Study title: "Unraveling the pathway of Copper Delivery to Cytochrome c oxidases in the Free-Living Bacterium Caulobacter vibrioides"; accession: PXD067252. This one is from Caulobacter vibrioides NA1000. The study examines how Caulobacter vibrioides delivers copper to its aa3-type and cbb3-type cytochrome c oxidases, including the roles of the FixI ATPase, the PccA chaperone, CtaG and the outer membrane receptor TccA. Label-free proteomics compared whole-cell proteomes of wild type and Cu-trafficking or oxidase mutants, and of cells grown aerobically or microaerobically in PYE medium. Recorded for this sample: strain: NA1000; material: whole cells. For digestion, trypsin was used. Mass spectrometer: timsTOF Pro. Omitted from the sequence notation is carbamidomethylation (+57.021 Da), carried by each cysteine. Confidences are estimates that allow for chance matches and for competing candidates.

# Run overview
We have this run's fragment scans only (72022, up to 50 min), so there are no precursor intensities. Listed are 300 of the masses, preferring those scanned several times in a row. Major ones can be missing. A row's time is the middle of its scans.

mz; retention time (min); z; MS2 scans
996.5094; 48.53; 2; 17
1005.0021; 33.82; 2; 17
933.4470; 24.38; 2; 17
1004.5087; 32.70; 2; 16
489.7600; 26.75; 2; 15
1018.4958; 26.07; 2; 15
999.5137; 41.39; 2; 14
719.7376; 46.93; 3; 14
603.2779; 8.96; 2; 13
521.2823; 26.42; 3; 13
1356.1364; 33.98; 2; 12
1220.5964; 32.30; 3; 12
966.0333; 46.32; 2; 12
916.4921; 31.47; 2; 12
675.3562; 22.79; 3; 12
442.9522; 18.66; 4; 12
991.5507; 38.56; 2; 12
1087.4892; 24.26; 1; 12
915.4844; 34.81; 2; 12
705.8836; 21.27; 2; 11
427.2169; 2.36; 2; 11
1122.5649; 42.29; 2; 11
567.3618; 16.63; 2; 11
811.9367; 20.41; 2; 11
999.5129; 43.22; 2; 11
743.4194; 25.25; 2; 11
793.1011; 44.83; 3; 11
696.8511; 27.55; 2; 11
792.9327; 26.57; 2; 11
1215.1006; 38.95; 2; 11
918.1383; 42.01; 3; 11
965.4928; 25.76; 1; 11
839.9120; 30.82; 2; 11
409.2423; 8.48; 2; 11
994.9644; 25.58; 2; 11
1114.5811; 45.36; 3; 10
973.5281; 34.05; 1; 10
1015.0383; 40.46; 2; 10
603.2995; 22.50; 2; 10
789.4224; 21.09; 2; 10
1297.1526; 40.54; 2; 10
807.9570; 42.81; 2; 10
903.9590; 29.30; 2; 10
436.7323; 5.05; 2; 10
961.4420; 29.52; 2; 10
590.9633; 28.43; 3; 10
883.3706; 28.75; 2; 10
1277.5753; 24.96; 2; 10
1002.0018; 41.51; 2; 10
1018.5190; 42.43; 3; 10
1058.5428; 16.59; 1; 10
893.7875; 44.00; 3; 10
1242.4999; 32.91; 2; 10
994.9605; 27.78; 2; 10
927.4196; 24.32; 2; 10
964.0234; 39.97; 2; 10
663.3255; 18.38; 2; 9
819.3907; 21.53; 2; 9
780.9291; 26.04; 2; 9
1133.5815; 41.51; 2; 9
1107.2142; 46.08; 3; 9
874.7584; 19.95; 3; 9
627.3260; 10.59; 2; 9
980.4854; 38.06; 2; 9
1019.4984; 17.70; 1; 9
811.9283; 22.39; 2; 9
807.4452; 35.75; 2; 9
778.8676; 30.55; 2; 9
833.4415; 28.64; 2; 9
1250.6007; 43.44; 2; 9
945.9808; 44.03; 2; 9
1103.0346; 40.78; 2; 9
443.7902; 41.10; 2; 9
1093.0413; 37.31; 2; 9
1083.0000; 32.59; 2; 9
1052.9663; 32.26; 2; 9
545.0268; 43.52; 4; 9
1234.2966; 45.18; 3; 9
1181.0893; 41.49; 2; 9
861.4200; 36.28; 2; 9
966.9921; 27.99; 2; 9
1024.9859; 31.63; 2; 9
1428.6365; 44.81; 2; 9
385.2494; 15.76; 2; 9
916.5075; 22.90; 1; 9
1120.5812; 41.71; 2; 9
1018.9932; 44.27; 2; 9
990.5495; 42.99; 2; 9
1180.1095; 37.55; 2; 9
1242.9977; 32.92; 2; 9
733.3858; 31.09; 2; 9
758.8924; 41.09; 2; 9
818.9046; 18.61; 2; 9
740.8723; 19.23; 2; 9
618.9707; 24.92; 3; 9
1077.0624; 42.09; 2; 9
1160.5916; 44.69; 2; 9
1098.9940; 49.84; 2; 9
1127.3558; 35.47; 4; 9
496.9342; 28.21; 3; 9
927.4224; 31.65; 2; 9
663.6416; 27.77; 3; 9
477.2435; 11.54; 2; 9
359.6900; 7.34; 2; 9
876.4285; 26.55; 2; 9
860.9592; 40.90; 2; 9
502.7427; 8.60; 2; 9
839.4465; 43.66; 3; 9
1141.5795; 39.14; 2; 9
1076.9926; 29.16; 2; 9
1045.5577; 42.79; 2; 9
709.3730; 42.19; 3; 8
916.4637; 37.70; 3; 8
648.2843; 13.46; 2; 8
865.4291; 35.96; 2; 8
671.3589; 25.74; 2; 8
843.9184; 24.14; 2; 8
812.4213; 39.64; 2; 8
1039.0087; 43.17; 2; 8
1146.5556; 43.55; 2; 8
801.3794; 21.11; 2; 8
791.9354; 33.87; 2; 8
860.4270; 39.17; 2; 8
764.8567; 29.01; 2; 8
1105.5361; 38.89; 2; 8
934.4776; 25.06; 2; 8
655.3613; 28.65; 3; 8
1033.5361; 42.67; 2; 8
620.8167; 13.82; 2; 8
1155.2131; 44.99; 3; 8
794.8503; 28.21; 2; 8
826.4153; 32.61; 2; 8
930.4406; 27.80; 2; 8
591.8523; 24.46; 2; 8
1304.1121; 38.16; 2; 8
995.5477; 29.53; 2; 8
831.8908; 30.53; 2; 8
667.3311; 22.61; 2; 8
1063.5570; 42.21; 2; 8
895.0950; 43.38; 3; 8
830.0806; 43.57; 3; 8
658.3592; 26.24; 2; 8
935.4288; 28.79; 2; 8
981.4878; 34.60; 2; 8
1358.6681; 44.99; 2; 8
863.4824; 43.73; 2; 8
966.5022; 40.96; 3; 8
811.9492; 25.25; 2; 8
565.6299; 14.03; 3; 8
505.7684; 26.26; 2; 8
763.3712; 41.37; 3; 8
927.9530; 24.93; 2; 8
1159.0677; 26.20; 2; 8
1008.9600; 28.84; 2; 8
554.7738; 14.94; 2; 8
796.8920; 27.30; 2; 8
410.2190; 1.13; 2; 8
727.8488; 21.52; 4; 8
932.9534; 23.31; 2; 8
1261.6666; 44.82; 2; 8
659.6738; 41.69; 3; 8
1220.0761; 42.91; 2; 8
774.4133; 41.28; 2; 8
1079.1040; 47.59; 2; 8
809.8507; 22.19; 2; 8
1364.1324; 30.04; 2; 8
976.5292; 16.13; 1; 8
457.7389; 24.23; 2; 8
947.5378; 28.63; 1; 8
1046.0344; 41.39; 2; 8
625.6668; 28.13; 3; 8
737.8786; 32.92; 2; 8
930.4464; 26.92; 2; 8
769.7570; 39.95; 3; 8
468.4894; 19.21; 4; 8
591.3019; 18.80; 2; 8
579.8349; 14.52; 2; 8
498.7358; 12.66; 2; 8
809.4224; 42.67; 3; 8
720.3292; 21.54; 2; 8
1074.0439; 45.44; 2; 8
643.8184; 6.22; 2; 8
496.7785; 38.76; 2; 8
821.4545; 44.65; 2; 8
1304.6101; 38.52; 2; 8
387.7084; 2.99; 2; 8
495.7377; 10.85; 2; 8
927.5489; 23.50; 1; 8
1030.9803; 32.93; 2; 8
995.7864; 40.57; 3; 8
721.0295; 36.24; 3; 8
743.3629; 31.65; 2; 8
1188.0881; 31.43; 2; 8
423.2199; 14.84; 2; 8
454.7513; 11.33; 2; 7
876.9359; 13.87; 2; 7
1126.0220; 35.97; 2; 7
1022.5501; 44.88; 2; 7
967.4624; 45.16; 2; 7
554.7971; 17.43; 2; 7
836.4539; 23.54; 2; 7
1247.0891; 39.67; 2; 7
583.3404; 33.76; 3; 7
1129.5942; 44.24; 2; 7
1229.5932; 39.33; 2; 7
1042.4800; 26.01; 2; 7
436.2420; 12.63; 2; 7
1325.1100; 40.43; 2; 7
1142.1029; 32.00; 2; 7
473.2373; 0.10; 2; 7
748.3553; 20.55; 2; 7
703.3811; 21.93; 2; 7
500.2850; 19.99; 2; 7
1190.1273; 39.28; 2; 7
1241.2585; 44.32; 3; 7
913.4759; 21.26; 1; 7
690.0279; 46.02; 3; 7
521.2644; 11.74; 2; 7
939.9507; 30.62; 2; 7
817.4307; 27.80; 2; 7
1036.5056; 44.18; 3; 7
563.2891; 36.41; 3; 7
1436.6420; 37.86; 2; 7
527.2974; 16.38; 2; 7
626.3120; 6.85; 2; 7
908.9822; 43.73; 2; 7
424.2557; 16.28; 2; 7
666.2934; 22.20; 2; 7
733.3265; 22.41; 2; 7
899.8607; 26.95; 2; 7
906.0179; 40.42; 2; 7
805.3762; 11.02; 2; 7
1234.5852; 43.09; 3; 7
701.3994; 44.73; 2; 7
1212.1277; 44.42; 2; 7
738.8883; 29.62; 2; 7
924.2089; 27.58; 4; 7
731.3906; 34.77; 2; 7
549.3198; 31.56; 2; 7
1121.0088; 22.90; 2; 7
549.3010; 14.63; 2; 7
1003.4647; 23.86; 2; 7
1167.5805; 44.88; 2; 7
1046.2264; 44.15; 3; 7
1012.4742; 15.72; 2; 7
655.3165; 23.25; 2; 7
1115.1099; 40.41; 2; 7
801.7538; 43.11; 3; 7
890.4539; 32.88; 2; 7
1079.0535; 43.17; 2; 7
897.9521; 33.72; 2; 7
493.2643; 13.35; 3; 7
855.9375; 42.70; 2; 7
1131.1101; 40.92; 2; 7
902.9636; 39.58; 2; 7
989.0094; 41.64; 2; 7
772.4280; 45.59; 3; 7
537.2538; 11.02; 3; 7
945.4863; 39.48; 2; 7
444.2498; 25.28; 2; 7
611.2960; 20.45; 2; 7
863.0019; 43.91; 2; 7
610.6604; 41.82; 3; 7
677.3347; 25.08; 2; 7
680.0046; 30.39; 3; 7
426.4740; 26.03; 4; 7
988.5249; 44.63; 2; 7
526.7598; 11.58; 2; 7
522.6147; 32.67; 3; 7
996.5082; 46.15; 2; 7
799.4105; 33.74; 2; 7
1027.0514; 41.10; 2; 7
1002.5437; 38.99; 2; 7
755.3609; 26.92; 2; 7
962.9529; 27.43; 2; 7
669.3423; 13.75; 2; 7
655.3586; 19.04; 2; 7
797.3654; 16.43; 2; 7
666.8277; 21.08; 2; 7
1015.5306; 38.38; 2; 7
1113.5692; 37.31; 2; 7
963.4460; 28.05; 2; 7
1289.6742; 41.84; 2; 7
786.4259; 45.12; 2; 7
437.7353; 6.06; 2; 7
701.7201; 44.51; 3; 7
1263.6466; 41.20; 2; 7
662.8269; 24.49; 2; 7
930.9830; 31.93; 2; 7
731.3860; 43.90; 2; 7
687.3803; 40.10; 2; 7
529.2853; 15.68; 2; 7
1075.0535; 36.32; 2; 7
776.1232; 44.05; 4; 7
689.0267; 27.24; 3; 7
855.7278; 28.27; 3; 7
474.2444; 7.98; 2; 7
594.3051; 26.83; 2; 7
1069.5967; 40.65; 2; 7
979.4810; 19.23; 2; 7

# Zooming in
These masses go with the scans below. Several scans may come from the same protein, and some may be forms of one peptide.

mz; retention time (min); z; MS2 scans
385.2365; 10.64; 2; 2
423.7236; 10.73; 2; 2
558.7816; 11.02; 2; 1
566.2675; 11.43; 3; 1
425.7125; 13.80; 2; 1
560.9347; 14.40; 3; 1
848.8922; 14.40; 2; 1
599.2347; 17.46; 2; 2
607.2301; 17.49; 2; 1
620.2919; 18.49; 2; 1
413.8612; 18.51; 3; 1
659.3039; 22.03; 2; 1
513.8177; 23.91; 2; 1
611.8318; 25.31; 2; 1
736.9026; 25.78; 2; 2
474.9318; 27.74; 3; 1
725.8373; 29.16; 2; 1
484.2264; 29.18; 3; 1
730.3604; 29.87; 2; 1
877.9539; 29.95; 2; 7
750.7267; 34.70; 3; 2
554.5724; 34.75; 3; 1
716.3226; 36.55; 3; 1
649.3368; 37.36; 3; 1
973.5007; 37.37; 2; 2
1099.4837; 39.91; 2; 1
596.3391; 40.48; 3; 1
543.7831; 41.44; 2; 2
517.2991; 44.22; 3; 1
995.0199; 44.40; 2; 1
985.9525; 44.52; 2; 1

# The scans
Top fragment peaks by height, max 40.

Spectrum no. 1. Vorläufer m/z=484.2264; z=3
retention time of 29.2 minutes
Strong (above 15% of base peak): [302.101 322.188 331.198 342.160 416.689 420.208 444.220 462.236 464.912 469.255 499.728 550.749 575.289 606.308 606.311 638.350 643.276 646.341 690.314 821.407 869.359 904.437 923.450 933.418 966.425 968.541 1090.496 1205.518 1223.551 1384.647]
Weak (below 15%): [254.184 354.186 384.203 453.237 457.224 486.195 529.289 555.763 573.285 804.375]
Proposed peptide: GGLDGETNTHFFR (0.99)
Fragment assignments:
  322.188 y2
  469.255 y3
  606.311 y4
  354.186 y5 2+
  821.407 y6
  1223.551 y10
  804.375 y6-NH3
  904.437 y7-H2O
  1090.496 y9-H2O
  1205.518 y10-H2O
  302.101 internal DGE

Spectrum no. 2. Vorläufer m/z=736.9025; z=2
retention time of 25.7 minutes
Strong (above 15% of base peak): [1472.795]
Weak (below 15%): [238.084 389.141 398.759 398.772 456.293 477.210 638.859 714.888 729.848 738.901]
Proposed peptide: YNQAAEIARPLAR (0.90)
Fragment assignments:
  456.293 y4
  398.759 y7 2+
  477.210 b4
  389.141 b3-NH3
  1472.795 prec

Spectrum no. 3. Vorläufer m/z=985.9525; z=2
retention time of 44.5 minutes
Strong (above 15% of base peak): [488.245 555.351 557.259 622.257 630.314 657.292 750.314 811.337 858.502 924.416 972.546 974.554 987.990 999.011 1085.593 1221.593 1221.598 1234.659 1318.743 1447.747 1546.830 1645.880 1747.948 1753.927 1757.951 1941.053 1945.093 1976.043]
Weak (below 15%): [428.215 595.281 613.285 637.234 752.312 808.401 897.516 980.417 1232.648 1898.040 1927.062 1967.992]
Proposed peptide: LDFMDGAPSLLCYPTDR (0.90)
Fragment assignments:
  488.245 y4
  811.337 y6
  924.416 y7
  1221.593 y10
  622.257 b5
  750.314 b7

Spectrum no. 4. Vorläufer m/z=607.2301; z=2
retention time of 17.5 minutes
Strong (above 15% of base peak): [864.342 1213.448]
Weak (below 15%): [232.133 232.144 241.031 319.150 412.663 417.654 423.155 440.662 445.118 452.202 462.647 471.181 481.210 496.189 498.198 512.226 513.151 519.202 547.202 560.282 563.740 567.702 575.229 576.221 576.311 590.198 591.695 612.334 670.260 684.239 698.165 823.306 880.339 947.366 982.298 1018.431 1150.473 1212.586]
Proposed peptide: M[Oxidation]AMGHYCDGR (0.85); or MAM[Oxidation]GHYCDGR (0.05)
The peaks do not settle the modification site.
Fragment assignments under the best match:
  232.144 y2
  670.260 y5
  864.342 y7
  498.198 y8 2+
  575.229 prec-CH4SO 2+
  1213.448 prec

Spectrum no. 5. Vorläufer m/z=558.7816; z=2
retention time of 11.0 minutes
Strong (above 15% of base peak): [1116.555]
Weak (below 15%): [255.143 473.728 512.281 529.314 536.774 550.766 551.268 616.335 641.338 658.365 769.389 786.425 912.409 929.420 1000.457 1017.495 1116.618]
Proposed peptide: VACQETRPR (0.99)
Fragment assignments:
  529.314 y4
  658.365 y5
  786.425 y6
  473.728 y7 2+
  1017.495 y8
  255.143 y2-NH3
  641.338 y5-NH3
  769.389 y6-NH3
  929.420 y7-NH3
  1000.457 y8-NH3
  1116.555 prec

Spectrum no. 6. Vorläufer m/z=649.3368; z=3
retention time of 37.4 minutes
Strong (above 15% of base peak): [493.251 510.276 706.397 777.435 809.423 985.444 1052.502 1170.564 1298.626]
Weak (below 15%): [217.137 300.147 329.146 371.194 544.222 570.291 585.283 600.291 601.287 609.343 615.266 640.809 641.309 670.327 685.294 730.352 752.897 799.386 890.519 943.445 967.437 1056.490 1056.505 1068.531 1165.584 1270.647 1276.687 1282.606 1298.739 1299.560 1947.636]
Proposed peptide: AAGELLDEADAIAPVPTHR (0.99)
Fragment assignments:
  510.276 y4
  609.343 y5
  706.397 y6
  777.435 y7
  890.519 y8
  1276.687 y12
  752.897 y14 2+
  809.423 y15 2+
  329.146 b4
  799.386 b8
  985.444 b10
  1056.490 b11
  493.251 y4-NH3
  967.437 b10-H2O
  371.194 internal AGEL

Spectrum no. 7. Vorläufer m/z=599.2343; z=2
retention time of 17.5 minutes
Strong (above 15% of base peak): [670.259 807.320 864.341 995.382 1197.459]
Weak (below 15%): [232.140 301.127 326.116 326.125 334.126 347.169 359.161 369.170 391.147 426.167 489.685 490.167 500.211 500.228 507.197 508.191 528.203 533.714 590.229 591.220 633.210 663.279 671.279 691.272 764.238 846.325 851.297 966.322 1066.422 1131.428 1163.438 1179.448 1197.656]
Compared with scan 4, the neutral mass is about 15.99 Da lighter. Recurring here: that scan's y2, y5 and y7.
Proposed peptide: MAMGHYCDGR (0.99)
Fragment assignments:
  232.140 y2
  347.169 y3
  507.197 y4
  670.259 y5
  807.320 y6
  864.341 y7
  995.382 y8
  1066.422 y9
  533.714 y9 2+
  334.126 b3
  391.147 b4
  528.203 b5
  691.272 b6
  851.297 b7
  966.322 b8
  490.167 y4-NH3
  846.325 y7-H2O
  489.685 y8-NH3 2+
  500.211 a5
  590.229 prec-H2O 2+
  1197.459 prec
  301.127 internal HY
  326.125 internal MGH

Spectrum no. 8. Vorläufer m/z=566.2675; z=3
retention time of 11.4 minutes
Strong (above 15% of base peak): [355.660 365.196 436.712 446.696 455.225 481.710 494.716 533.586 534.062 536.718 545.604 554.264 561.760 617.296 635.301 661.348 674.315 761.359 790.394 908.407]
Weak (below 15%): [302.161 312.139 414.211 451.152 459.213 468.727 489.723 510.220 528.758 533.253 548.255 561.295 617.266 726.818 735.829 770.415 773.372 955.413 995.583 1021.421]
Proposed peptide: LNHQPAQM[Oxidation]SGGEQQR (0.90)
Fragment assignments:
  617.296 y5
  674.315 y6
  761.359 y7
  908.407 y8
  365.196 b3
  661.348 b6
  468.727 b8 2+
  414.211 y3-NH3
  510.220 y9-NH3 2+
  726.818 y13-NH3 2+

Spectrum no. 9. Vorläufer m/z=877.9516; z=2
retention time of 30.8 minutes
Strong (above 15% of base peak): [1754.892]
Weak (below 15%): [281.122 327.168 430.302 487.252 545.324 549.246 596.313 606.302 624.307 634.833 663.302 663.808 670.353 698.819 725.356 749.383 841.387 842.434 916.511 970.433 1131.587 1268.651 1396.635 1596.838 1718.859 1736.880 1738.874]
Proposed peptide: ASVSAAHTDEQIDAVLK (0.99)
Fragment assignments:
  430.302 y4
  545.324 y5
  1131.587 y10
  1268.651 y11
  634.833 y11 2+
  670.353 y12 2+
  749.383 y14 2+
  1596.838 y15
  842.434 y16 2+
  487.252 b6
  624.307 b7
  725.356 b8
  549.246 b11 2+
  663.302 b13 2+
  1396.635 b14
  698.819 b14 2+
  327.168 b4-H2O
  606.302 b7-H2O
  596.313 a7
  1754.892 prec

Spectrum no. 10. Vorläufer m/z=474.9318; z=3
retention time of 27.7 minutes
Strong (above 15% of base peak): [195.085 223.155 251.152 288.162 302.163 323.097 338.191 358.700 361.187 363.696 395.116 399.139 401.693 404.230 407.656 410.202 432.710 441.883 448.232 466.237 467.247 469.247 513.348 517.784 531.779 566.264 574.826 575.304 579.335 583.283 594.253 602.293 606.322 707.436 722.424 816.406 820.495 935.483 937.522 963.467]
Proposed peptide: HLSQHVGGFVLTK (0.99)
Fragment assignments:
  820.495 y8
  251.152 b2
  466.237 b4
  816.406 b8
  963.467 b9
  531.779 b10 2+
  448.232 b4-H2O
  223.155 a2
  935.483 a9
  361.187 internal VGGF

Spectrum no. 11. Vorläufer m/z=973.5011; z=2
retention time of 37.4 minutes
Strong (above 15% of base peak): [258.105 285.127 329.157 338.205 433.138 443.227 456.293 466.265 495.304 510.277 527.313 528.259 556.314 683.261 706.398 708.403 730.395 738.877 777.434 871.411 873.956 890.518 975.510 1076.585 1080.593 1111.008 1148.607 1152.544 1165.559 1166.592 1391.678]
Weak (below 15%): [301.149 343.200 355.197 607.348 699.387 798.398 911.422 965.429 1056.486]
The same neutral mass as scan 6, at another charge and at about the same time. Recurring here: scan 6's b11, y4, y6, y7 and y8.
Proposed peptide: AAGELLDEADAIAPVPTHR (0.90)
Fragment assignments:
  510.277 y4
  706.398 y6
  777.434 y7
  890.518 y8
  1076.585 y10
  1391.678 y13
  873.956 y16 2+
  1056.486 b11
  258.105 internal AGE

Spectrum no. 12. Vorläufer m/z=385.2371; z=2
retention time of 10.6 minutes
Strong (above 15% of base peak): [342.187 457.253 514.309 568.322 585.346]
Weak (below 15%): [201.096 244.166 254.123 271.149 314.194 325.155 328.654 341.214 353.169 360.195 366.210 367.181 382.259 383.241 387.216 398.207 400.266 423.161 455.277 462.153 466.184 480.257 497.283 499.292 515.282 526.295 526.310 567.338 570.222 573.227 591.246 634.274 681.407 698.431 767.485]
Proposed peptide: ALANRPK (0.99)
Fragment assignments:
  244.166 y2
  400.266 y3
  514.309 y4
  585.346 y5
  698.431 y6
  526.310 b5
  382.259 y3-H2O
  383.241 y3-NH3
  497.283 y4-NH3
  568.322 y5-NH3
  681.407 y6-NH3
  271.149 internal NR
  342.187 internal ANR

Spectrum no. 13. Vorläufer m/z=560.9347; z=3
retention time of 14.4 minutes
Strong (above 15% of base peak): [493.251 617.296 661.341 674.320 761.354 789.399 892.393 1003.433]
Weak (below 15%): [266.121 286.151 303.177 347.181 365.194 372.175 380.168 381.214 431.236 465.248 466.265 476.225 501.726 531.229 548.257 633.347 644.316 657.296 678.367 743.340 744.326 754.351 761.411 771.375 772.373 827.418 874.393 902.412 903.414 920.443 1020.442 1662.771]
Relative to scan 8, the neutral mass is about 16.00 Da lighter. Recurring here: scan 8's b3, b6, y5, y6 and y7. Shifted by that mass: that scan's y8 to 892.393.
Proposed peptide: LNHQPAQMSGGEQQR (0.99)
Fragment assignments:
  303.177 y2
  431.236 y3
  617.296 y5
  674.320 y6
  761.354 y7
  892.393 y8
  1020.442 y9
  365.194 b3
  493.251 b4
  661.341 b6
  789.399 b7
  920.443 b8
  286.151 y2-NH3
  657.296 y6-NH3
  743.340 y7-H2O
  744.326 y7-NH3
  372.175 y7-H2O 2+
  874.393 y8-H2O
  1003.433 y9-NH3
  501.726 y9-H2O 2+
  347.181 b3-H2O
  476.225 b4-NH3
  644.316 b6-NH3
  772.373 b7-NH3
  903.414 b8-NH3
  633.347 a6
  380.168 internal NHQ

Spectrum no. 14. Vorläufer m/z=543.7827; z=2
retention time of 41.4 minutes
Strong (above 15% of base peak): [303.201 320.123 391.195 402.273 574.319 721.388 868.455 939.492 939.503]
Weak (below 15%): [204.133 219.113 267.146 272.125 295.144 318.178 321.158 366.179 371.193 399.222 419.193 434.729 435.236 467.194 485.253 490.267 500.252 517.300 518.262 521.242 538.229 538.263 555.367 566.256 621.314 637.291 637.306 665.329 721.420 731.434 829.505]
Proposed peptide: FAFFGDVVGK (0.99)
Fragment assignments:
  204.133 y2
  303.201 y3
  402.273 y4
  517.300 y5
  574.319 y6
  721.388 y7
  868.455 y8
  434.729 y8 2+
  939.492 y9
  219.113 b2
  366.179 b3
  267.146 internal FF-CO
  272.125 internal GDV
  295.144 internal FF
  320.123 internal FGD
  371.193 internal GDVV
  419.193 internal FGDV
  467.194 internal FFGD

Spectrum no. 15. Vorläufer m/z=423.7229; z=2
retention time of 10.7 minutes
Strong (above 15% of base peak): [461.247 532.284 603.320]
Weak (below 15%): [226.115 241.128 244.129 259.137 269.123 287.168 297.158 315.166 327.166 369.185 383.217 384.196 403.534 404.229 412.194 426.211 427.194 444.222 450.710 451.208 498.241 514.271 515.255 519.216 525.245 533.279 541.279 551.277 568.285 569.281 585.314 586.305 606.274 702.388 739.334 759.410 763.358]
Proposed peptide: SGVAAGQTR (0.99)
Fragment assignments:
  404.229 y3
  461.247 y4
  532.284 y5
  603.320 y6
  702.388 y7
  759.410 y8
  244.129 b3
  315.166 b4
  259.137 y2-NH3
  444.222 y4-NH3
  514.271 y5-H2O
  515.255 y5-NH3
  585.314 y6-H2O
  226.115 b3-H2O
  297.158 b4-H2O

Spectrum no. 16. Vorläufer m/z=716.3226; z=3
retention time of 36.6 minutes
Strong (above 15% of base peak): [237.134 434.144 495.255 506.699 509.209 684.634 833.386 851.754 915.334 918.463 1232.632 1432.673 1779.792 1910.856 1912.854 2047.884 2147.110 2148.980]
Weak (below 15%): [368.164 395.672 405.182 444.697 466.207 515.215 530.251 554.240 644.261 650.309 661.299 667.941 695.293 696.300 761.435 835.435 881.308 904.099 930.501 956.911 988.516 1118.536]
Proposed peptide: VHMDAMDDPFAAADRELDK (0.90)
Fragment assignments:
  988.516 y9
  1232.632 y11
  1779.792 y16
  1910.856 y17
  2047.884 y18
  237.134 b2
  554.240 b5
  915.334 b8
  506.699 b9 2+
  1118.536 y10-NH3

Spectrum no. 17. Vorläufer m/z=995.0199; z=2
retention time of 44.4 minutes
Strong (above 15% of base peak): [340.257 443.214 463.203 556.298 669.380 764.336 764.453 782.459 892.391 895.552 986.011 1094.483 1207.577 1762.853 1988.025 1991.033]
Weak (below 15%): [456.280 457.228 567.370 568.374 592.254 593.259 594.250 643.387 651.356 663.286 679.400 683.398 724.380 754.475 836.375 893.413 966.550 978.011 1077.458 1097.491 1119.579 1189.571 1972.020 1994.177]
Proposed peptide: ILLIDDVLTTGATAEGCAR (0.99)
Fragment assignments:
  463.203 y4
  592.254 y5
  663.286 y6
  764.336 y7
  892.391 y9
  1094.483 y11
  1207.577 y12
  1762.853 y17
  340.257 b3
  568.374 b5
  683.398 b6
  782.459 b7
  895.552 b8
  1077.458 y11-NH3
  1189.571 y12-H2O
  764.453 b7-H2O
  986.011 prec-H2O 2+
  443.214 internal IDDV
  457.228 internal LIDD

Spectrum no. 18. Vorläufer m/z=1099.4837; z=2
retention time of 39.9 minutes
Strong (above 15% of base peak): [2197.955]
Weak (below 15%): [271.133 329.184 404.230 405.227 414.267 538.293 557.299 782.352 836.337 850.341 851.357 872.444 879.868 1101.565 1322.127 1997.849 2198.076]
Proposed peptide: SLGAIGGFCVSDHDDFDVMR (0.90)
Fragment assignments:
  405.227 y3
  782.352 y6
  850.341 y14 2+
  1997.849 y18
  329.184 b4
  538.293 b7-H2O
  2197.955 prec

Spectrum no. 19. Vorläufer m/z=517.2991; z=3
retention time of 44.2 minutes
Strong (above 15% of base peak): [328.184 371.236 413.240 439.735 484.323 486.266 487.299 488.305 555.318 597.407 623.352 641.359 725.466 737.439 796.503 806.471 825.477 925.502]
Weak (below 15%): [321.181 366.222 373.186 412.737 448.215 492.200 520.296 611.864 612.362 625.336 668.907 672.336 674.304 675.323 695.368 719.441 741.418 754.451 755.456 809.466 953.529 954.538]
Proposed peptide: VDILALGMLHAIQR (0.90)
Fragment assignments:
  487.299 y4
  737.439 y6
  925.502 y8
  555.318 y10 2+
  611.864 y11 2+
  328.184 b3
  612.362 y11 2+ isotope
Probably mixed in: KLDGNLLAQILPVR/3 at m/z 517.32, with y4 484.323, y5 597.407, b6 641.359, y6 725.466, y7 796.503, b8 825.477

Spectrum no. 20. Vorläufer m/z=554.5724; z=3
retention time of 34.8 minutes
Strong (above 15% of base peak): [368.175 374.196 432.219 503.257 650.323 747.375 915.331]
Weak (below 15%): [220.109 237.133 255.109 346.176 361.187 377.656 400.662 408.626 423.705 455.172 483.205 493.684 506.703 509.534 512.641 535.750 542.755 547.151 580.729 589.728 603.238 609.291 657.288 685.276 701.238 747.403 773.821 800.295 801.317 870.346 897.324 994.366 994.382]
Against scan 16, this peptide measures about 485.25 Da lighter. The peaks in common include that scan's b2, b8 and b9 2+. Shifted by that mass: scan 16's y9 to 503.257 (y5 here), y11 to 747.375 (y7 here).
Proposed peptide: VHMDAMDDPFAAADR (0.99)
Fragment assignments:
  361.187 y3
  432.219 y4
  503.257 y5
  650.323 y6
  747.375 y7
  374.196 y7 2+
  237.133 b2
  368.175 b3
  483.205 b4
  685.276 b6
  800.295 b7
  400.662 b7 2+
  915.331 b8
  506.703 b9 2+
  897.324 b8-H2O
  994.382 b9-H2O
  657.288 a6
  455.172 internal HMDA

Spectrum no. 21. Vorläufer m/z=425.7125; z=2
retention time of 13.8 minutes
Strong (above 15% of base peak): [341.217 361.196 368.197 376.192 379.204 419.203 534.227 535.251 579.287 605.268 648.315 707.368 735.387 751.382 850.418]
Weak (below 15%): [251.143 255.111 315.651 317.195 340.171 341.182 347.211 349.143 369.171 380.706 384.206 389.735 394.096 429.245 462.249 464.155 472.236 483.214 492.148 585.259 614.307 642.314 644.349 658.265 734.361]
Proposed peptide: DRFDAAR (0.98)
Fragment assignments:
  317.195 y3
  579.287 y5
  735.387 y6
  368.197 y6 2+
  419.203 b3
  534.227 b4
  605.268 b5
  255.111 b2-NH3
  850.418 prec

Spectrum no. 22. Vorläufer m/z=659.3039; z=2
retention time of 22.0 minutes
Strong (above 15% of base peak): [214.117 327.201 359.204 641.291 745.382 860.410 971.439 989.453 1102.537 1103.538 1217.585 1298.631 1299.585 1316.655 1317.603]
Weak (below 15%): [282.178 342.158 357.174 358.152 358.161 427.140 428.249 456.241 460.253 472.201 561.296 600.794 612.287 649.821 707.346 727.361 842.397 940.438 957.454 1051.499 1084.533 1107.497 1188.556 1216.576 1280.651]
Proposed peptide: EHCAIQEAGFR (0.90)
Fragment assignments:
  707.346 y6
  1051.499 y9
  1188.556 y10
  427.140 b3
  1317.603 prec
Probably mixed in: VNIEDSPTTPSR/2 at m/z 658.32, with b2 214.117, b3 327.201, y3 359.204, y4 460.253, y5 561.296, y7 745.382, y8 860.410, b9 957.454, y9 989.453, y10 1102.537, y11 1216.576

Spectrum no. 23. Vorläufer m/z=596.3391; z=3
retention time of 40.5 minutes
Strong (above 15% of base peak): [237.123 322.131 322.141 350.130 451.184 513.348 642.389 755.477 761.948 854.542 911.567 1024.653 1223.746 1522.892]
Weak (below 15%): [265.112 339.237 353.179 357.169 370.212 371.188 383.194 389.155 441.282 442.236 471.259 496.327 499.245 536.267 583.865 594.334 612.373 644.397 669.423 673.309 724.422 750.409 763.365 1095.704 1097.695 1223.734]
Proposed peptide: TYGEIGAALGVIEPLKR (0.99)
Fragment assignments:
  513.348 y4
  642.389 y5
  755.477 y6
  854.542 y7
  911.567 y8
  1024.653 y9
  1095.704 y10
  583.865 y11 2+
  1223.746 y12
  612.373 y12 2+
  1522.892 y15
  761.948 y15 2+
  322.141 b3
  451.184 b4
  763.365 b8
  496.327 y4-NH3
  724.422 y14-H2O 2+
  237.123 a2
  339.237 internal PLK

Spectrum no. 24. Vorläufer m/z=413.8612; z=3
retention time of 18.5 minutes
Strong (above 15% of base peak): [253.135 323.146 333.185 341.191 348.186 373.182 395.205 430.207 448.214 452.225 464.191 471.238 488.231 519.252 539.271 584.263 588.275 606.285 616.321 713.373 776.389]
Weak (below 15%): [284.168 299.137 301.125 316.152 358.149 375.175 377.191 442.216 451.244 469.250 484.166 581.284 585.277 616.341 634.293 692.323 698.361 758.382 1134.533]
Proposed peptide: YYHGLSADSAR (0.99)
Fragment assignments:
  333.185 y3
  448.214 y4
  519.252 y5
  606.285 y6
  776.389 y8
  464.191 b3
  634.293 b5
  430.207 y4-H2O
  588.275 y6-H2O
  758.382 y8-H2O
  299.137 a2
  358.149 internal YHG
  395.205 internal HGLS
Probably mixed in: LPFQGHK/2 at m/z 413.73, with y3 341.191, y4 469.250, y5 616.321, y6 713.373

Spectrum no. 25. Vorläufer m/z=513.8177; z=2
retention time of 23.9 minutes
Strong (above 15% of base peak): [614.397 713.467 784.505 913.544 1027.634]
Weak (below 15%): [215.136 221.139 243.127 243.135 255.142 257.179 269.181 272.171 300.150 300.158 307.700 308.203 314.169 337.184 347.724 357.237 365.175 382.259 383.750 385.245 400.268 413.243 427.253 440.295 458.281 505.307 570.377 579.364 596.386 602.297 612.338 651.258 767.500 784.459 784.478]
Proposed peptide: LEAVTLKPR (0.99)
Fragment assignments:
  272.171 y2
  400.268 y3
  257.179 y4 2+
  614.397 y5
  307.700 y5 2+
  713.467 y6
  357.237 y6 2+
  784.505 y7
  913.544 y8
  243.135 b2
  314.169 b3
  413.243 b4
  255.142 y2-NH3
  382.259 y3-H2O
  596.386 y5-H2O
  383.750 y7-H2O 2+
  215.136 a2
  385.245 a4
  505.307 prec-NH3 2+
  300.158 internal EAV

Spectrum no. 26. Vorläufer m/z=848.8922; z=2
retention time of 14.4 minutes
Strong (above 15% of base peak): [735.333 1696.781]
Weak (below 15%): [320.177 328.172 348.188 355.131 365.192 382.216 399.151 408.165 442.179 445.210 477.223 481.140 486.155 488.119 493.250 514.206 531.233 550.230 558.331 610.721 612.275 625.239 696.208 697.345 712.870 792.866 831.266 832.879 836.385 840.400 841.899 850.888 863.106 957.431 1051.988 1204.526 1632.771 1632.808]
Proposed peptide: LNHQPAQM[Oxidation]SGGEQQR (0.60); or something else (0.40)
Fragment assignments:
  1204.526 y11
  735.333 y13 2+
  365.192 b3
  493.250 b4
  1696.781 prec

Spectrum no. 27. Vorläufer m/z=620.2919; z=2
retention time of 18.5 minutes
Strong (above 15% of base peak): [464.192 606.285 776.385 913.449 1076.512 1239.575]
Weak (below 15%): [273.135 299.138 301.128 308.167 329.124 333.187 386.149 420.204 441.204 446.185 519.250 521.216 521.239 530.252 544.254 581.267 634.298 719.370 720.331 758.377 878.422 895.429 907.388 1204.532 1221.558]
Same neutral mass as scan 24, in a different charge state and at about the same time. Recurring here: that scan's b3, b5, y3, y5, y6 and y8.
Proposed peptide: YYHGLSADSAR (0.99)
Fragment assignments:
  333.187 y3
  519.250 y5
  606.285 y6
  719.370 y7
  776.385 y8
  913.449 y9
  1076.512 y10
  464.192 b3
  521.216 b4
  634.298 b5
  907.388 b8
  758.377 y8-H2O
  895.429 y9-H2O
  530.252 y10-NH3 2+
  446.185 b3-H2O
  299.138 a2
  1239.575 prec
  273.135 internal YH-CO
  301.128 internal YH

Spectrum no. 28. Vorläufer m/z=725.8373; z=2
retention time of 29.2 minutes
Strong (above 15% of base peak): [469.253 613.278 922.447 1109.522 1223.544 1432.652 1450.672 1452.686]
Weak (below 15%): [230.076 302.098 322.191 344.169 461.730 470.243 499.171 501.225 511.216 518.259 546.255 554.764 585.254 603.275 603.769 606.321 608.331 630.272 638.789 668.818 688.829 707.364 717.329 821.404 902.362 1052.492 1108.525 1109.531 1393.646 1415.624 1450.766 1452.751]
The same neutral mass as scan 1, in a different charge state and at about the same time. Recurring here: scan 1's y2, y3, y4, y6 and y10.
Proposed peptide: GGLDGETNTHFFR (0.99)
Fragment assignments:
  322.191 y2
  469.253 y3
  606.321 y4
  707.364 y5
  821.404 y6
  922.447 y7
  461.730 y7 2+
  1108.525 y9
  554.764 y9 2+
  1223.544 y10
  668.818 y11 2+
  1393.646 y12
  630.272 b7
  638.789 b12 2+
  546.255 y9-NH3 2+
  603.275 y10-H2O 2+
  603.769 y10-NH3 2+
  511.216 b6-H2O
  717.329 prec-NH3 2+
  1450.672 prec
  302.098 internal DGE

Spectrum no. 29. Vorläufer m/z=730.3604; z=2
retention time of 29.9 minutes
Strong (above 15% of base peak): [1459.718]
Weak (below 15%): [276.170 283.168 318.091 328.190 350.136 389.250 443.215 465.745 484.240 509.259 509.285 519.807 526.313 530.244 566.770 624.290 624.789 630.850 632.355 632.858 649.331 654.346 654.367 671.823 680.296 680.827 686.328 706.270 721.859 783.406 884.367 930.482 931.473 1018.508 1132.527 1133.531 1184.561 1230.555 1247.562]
Proposed peptide: VLDDSFEQHLTR (0.99)
Fragment assignments:
  276.170 y2
  389.250 y3
  526.313 y4
  654.367 y5
  783.406 y6
  930.482 y7
  465.745 y7 2+
  509.259 y8 2+
  1132.527 y9
  566.770 y9 2+
  1247.562 y10
  624.290 y10 2+
  680.827 y11 2+
  328.190 b3
  443.215 b4
  530.244 b5
  1184.561 b10
  509.285 y4-NH3
  1230.555 y10-NH3
  671.823 y11-H2O 2+
  721.859 prec-NH3 2+
  1459.718 prec
  318.091 internal DDS
  350.136 internal DSF
  624.789 y10 2+ isotope

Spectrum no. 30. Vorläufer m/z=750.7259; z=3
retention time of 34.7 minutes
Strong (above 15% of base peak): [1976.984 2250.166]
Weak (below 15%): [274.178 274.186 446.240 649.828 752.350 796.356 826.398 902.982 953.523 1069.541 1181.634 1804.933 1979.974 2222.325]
Proposed peptide: LRAPAMVVDLDSRPAPDGDVR (0.90)
Fragment assignments:
  274.186 y2
  446.240 y4
  826.398 y8
  1069.541 y10
  953.523 b9
  1181.634 b11
  1804.933 b17
  902.982 b17 2+
  1976.984 b19
  2250.166 prec

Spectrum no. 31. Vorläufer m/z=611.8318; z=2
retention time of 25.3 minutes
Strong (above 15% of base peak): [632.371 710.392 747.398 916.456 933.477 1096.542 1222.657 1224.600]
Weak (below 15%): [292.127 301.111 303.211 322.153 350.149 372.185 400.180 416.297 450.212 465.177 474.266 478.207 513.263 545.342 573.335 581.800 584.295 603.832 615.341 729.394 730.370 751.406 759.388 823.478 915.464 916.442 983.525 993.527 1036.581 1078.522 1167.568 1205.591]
Proposed peptide: ADNVIHVVAER (0.90)
Fragment assignments:
  474.266 y4
  573.335 y5
  710.392 y6
  823.478 y7
  1036.581 y9
  301.111 b3
  400.180 b4
  513.263 b5
  372.185 a4
Probably mixed in: GAYWDSEIKR/2 at m/z 612.80, with b3 292.127, y2 303.211, y3 416.297, b4 478.207, y4 545.342, y5 632.371, y6 747.398, y7 933.477, y8 1096.542, y9 1167.568

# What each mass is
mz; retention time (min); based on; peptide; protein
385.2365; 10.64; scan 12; ALANRPK; lolD2
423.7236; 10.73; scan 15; SGVAAGQTR; Type IV secretory pathway, VirB10 channel protein (A0A0H3C993)
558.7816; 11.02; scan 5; VACQETRPR; dnaE2
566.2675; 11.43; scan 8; LNHQPAQM[Oxidation]SGGEQQR; lolD2
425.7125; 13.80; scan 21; DRFDAAR; dnaE2
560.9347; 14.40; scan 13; LNHQPAQMSGGEQQR; lolD2
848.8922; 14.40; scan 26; LNHQPAQM[Oxidation]SGGEQQR (uncertain); lolD2, if the peptide is right
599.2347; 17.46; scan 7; MAMGHYCDGR; Metallophosphatase domain protein (A0A0H3CEN8)
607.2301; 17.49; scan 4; M[Oxidation]AMGHYCDGR (site uncertain); Metallophosphatase domain protein (A0A0H3CEN8)
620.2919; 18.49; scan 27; YYHGLSADSAR; rodA
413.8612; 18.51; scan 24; YYHGLSADSAR; rodA
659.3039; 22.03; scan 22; EHCAIQEAGFR; dnaE2
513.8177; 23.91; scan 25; LEAVTLKPR; cleD
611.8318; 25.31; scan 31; ADNVIHVVAER; dnaE2
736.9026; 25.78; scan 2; YNQAAEIARPLAR; Amidophosphoribosyltransferase family protein (A0A0H3C5S9)
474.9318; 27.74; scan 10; HLSQHVGGFVLTK; dnaE2
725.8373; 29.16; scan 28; GGLDGETNTHFFR; Type IV secretory pathway, VirB10 channel protein (A0A0H3C993)
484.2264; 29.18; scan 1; GGLDGETNTHFFR; Type IV secretory pathway, VirB10 channel protein (A0A0H3C993)
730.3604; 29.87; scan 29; VLDDSFEQHLTR; dnaE2
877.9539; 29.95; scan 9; ASVSAAHTDEQIDAVLK; spt
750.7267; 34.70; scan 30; LRAPAMVVDLDSRPAPDGDVR; Type IV secretory pathway, VirB10 channel protein (A0A0H3C993)
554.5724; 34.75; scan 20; VHMDAMDDPFAAADR; Metallophosphatase domain protein (A0A0H3CEN8)
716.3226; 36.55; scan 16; VHMDAMDDPFAAADRELDK; Metallophosphatase domain protein (A0A0H3CEN8)
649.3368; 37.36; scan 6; AAGELLDEADAIAPVPTHR; Amidophosphoribosyltransferase family protein (A0A0H3C5S9)
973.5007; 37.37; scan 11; AAGELLDEADAIAPVPTHR; Amidophosphoribosyltransferase family protein (A0A0H3C5S9)
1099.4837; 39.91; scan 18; SLGAIGGFCVSDHDDFDVMR; spt
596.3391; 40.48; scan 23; TYGEIGAALGVIEPLKR; spt
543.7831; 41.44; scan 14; FAFFGDVVGK; Metallophosphatase domain protein (A0A0H3CEN8)
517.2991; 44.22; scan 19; VDILALGMLHAIQR; dnaE2
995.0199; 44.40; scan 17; ILLIDDVLTTGATAEGCAR; Amidophosphoribosyltransferase family protein (A0A0H3C5S9)
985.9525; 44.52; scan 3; LDFMDGAPSLLCYPTDR; dnaE2

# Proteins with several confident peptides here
- Scans 1, 15, 28 and 30: 3 peptides of Type IV secretory pathway, VirB10 channel protein (CCNA_02504, A0A0H3C993). These scans cover residues 125-145, 252-260 and 289-301 of its 383 residues.
- Scans 2, 6, 11 and 17: 3 peptides of Amidophosphoribosyltransferase family protein (CCNA_00873, A0A0H3C5S9). These scans cover residues 132-150, 158-170 and 221-239 of its 265 residues.
- Scans 3, 5, 10, 19, 21, 22, 29 and 31: 8 peptides of Error-prone DNA polymerase (dnaE2, B8H427). These scans cover residues 70-86, 131-142, 206-216, 480-492, 527-540, 817-825, 1012-1018 and 1036-1046 of its 1083 residues.
- Scans 4, 7, 14, 16 and 20: 4 peptides of Metallophosphatase domain protein (CCNA_03353, A0A0H3CEN8). These scans cover residues 7-16, 126-144 and 167-176 of its 277 residues.
- Scans 8, 12 and 13: 2 peptides of Lipoprotein-releasing system ATP-binding protein LolD 2 (lolD2, Q9A6Z7). These scans cover residues 139-153 and 159-165 of its 228 residues. Scan 26 may belong here too.
- Scans 9, 18 and 23: 3 peptides of Serine palmitoyltransferase (spt, A0A0H3C7E9). These scans cover residues 245-264 and 368-401 of its 404 residues.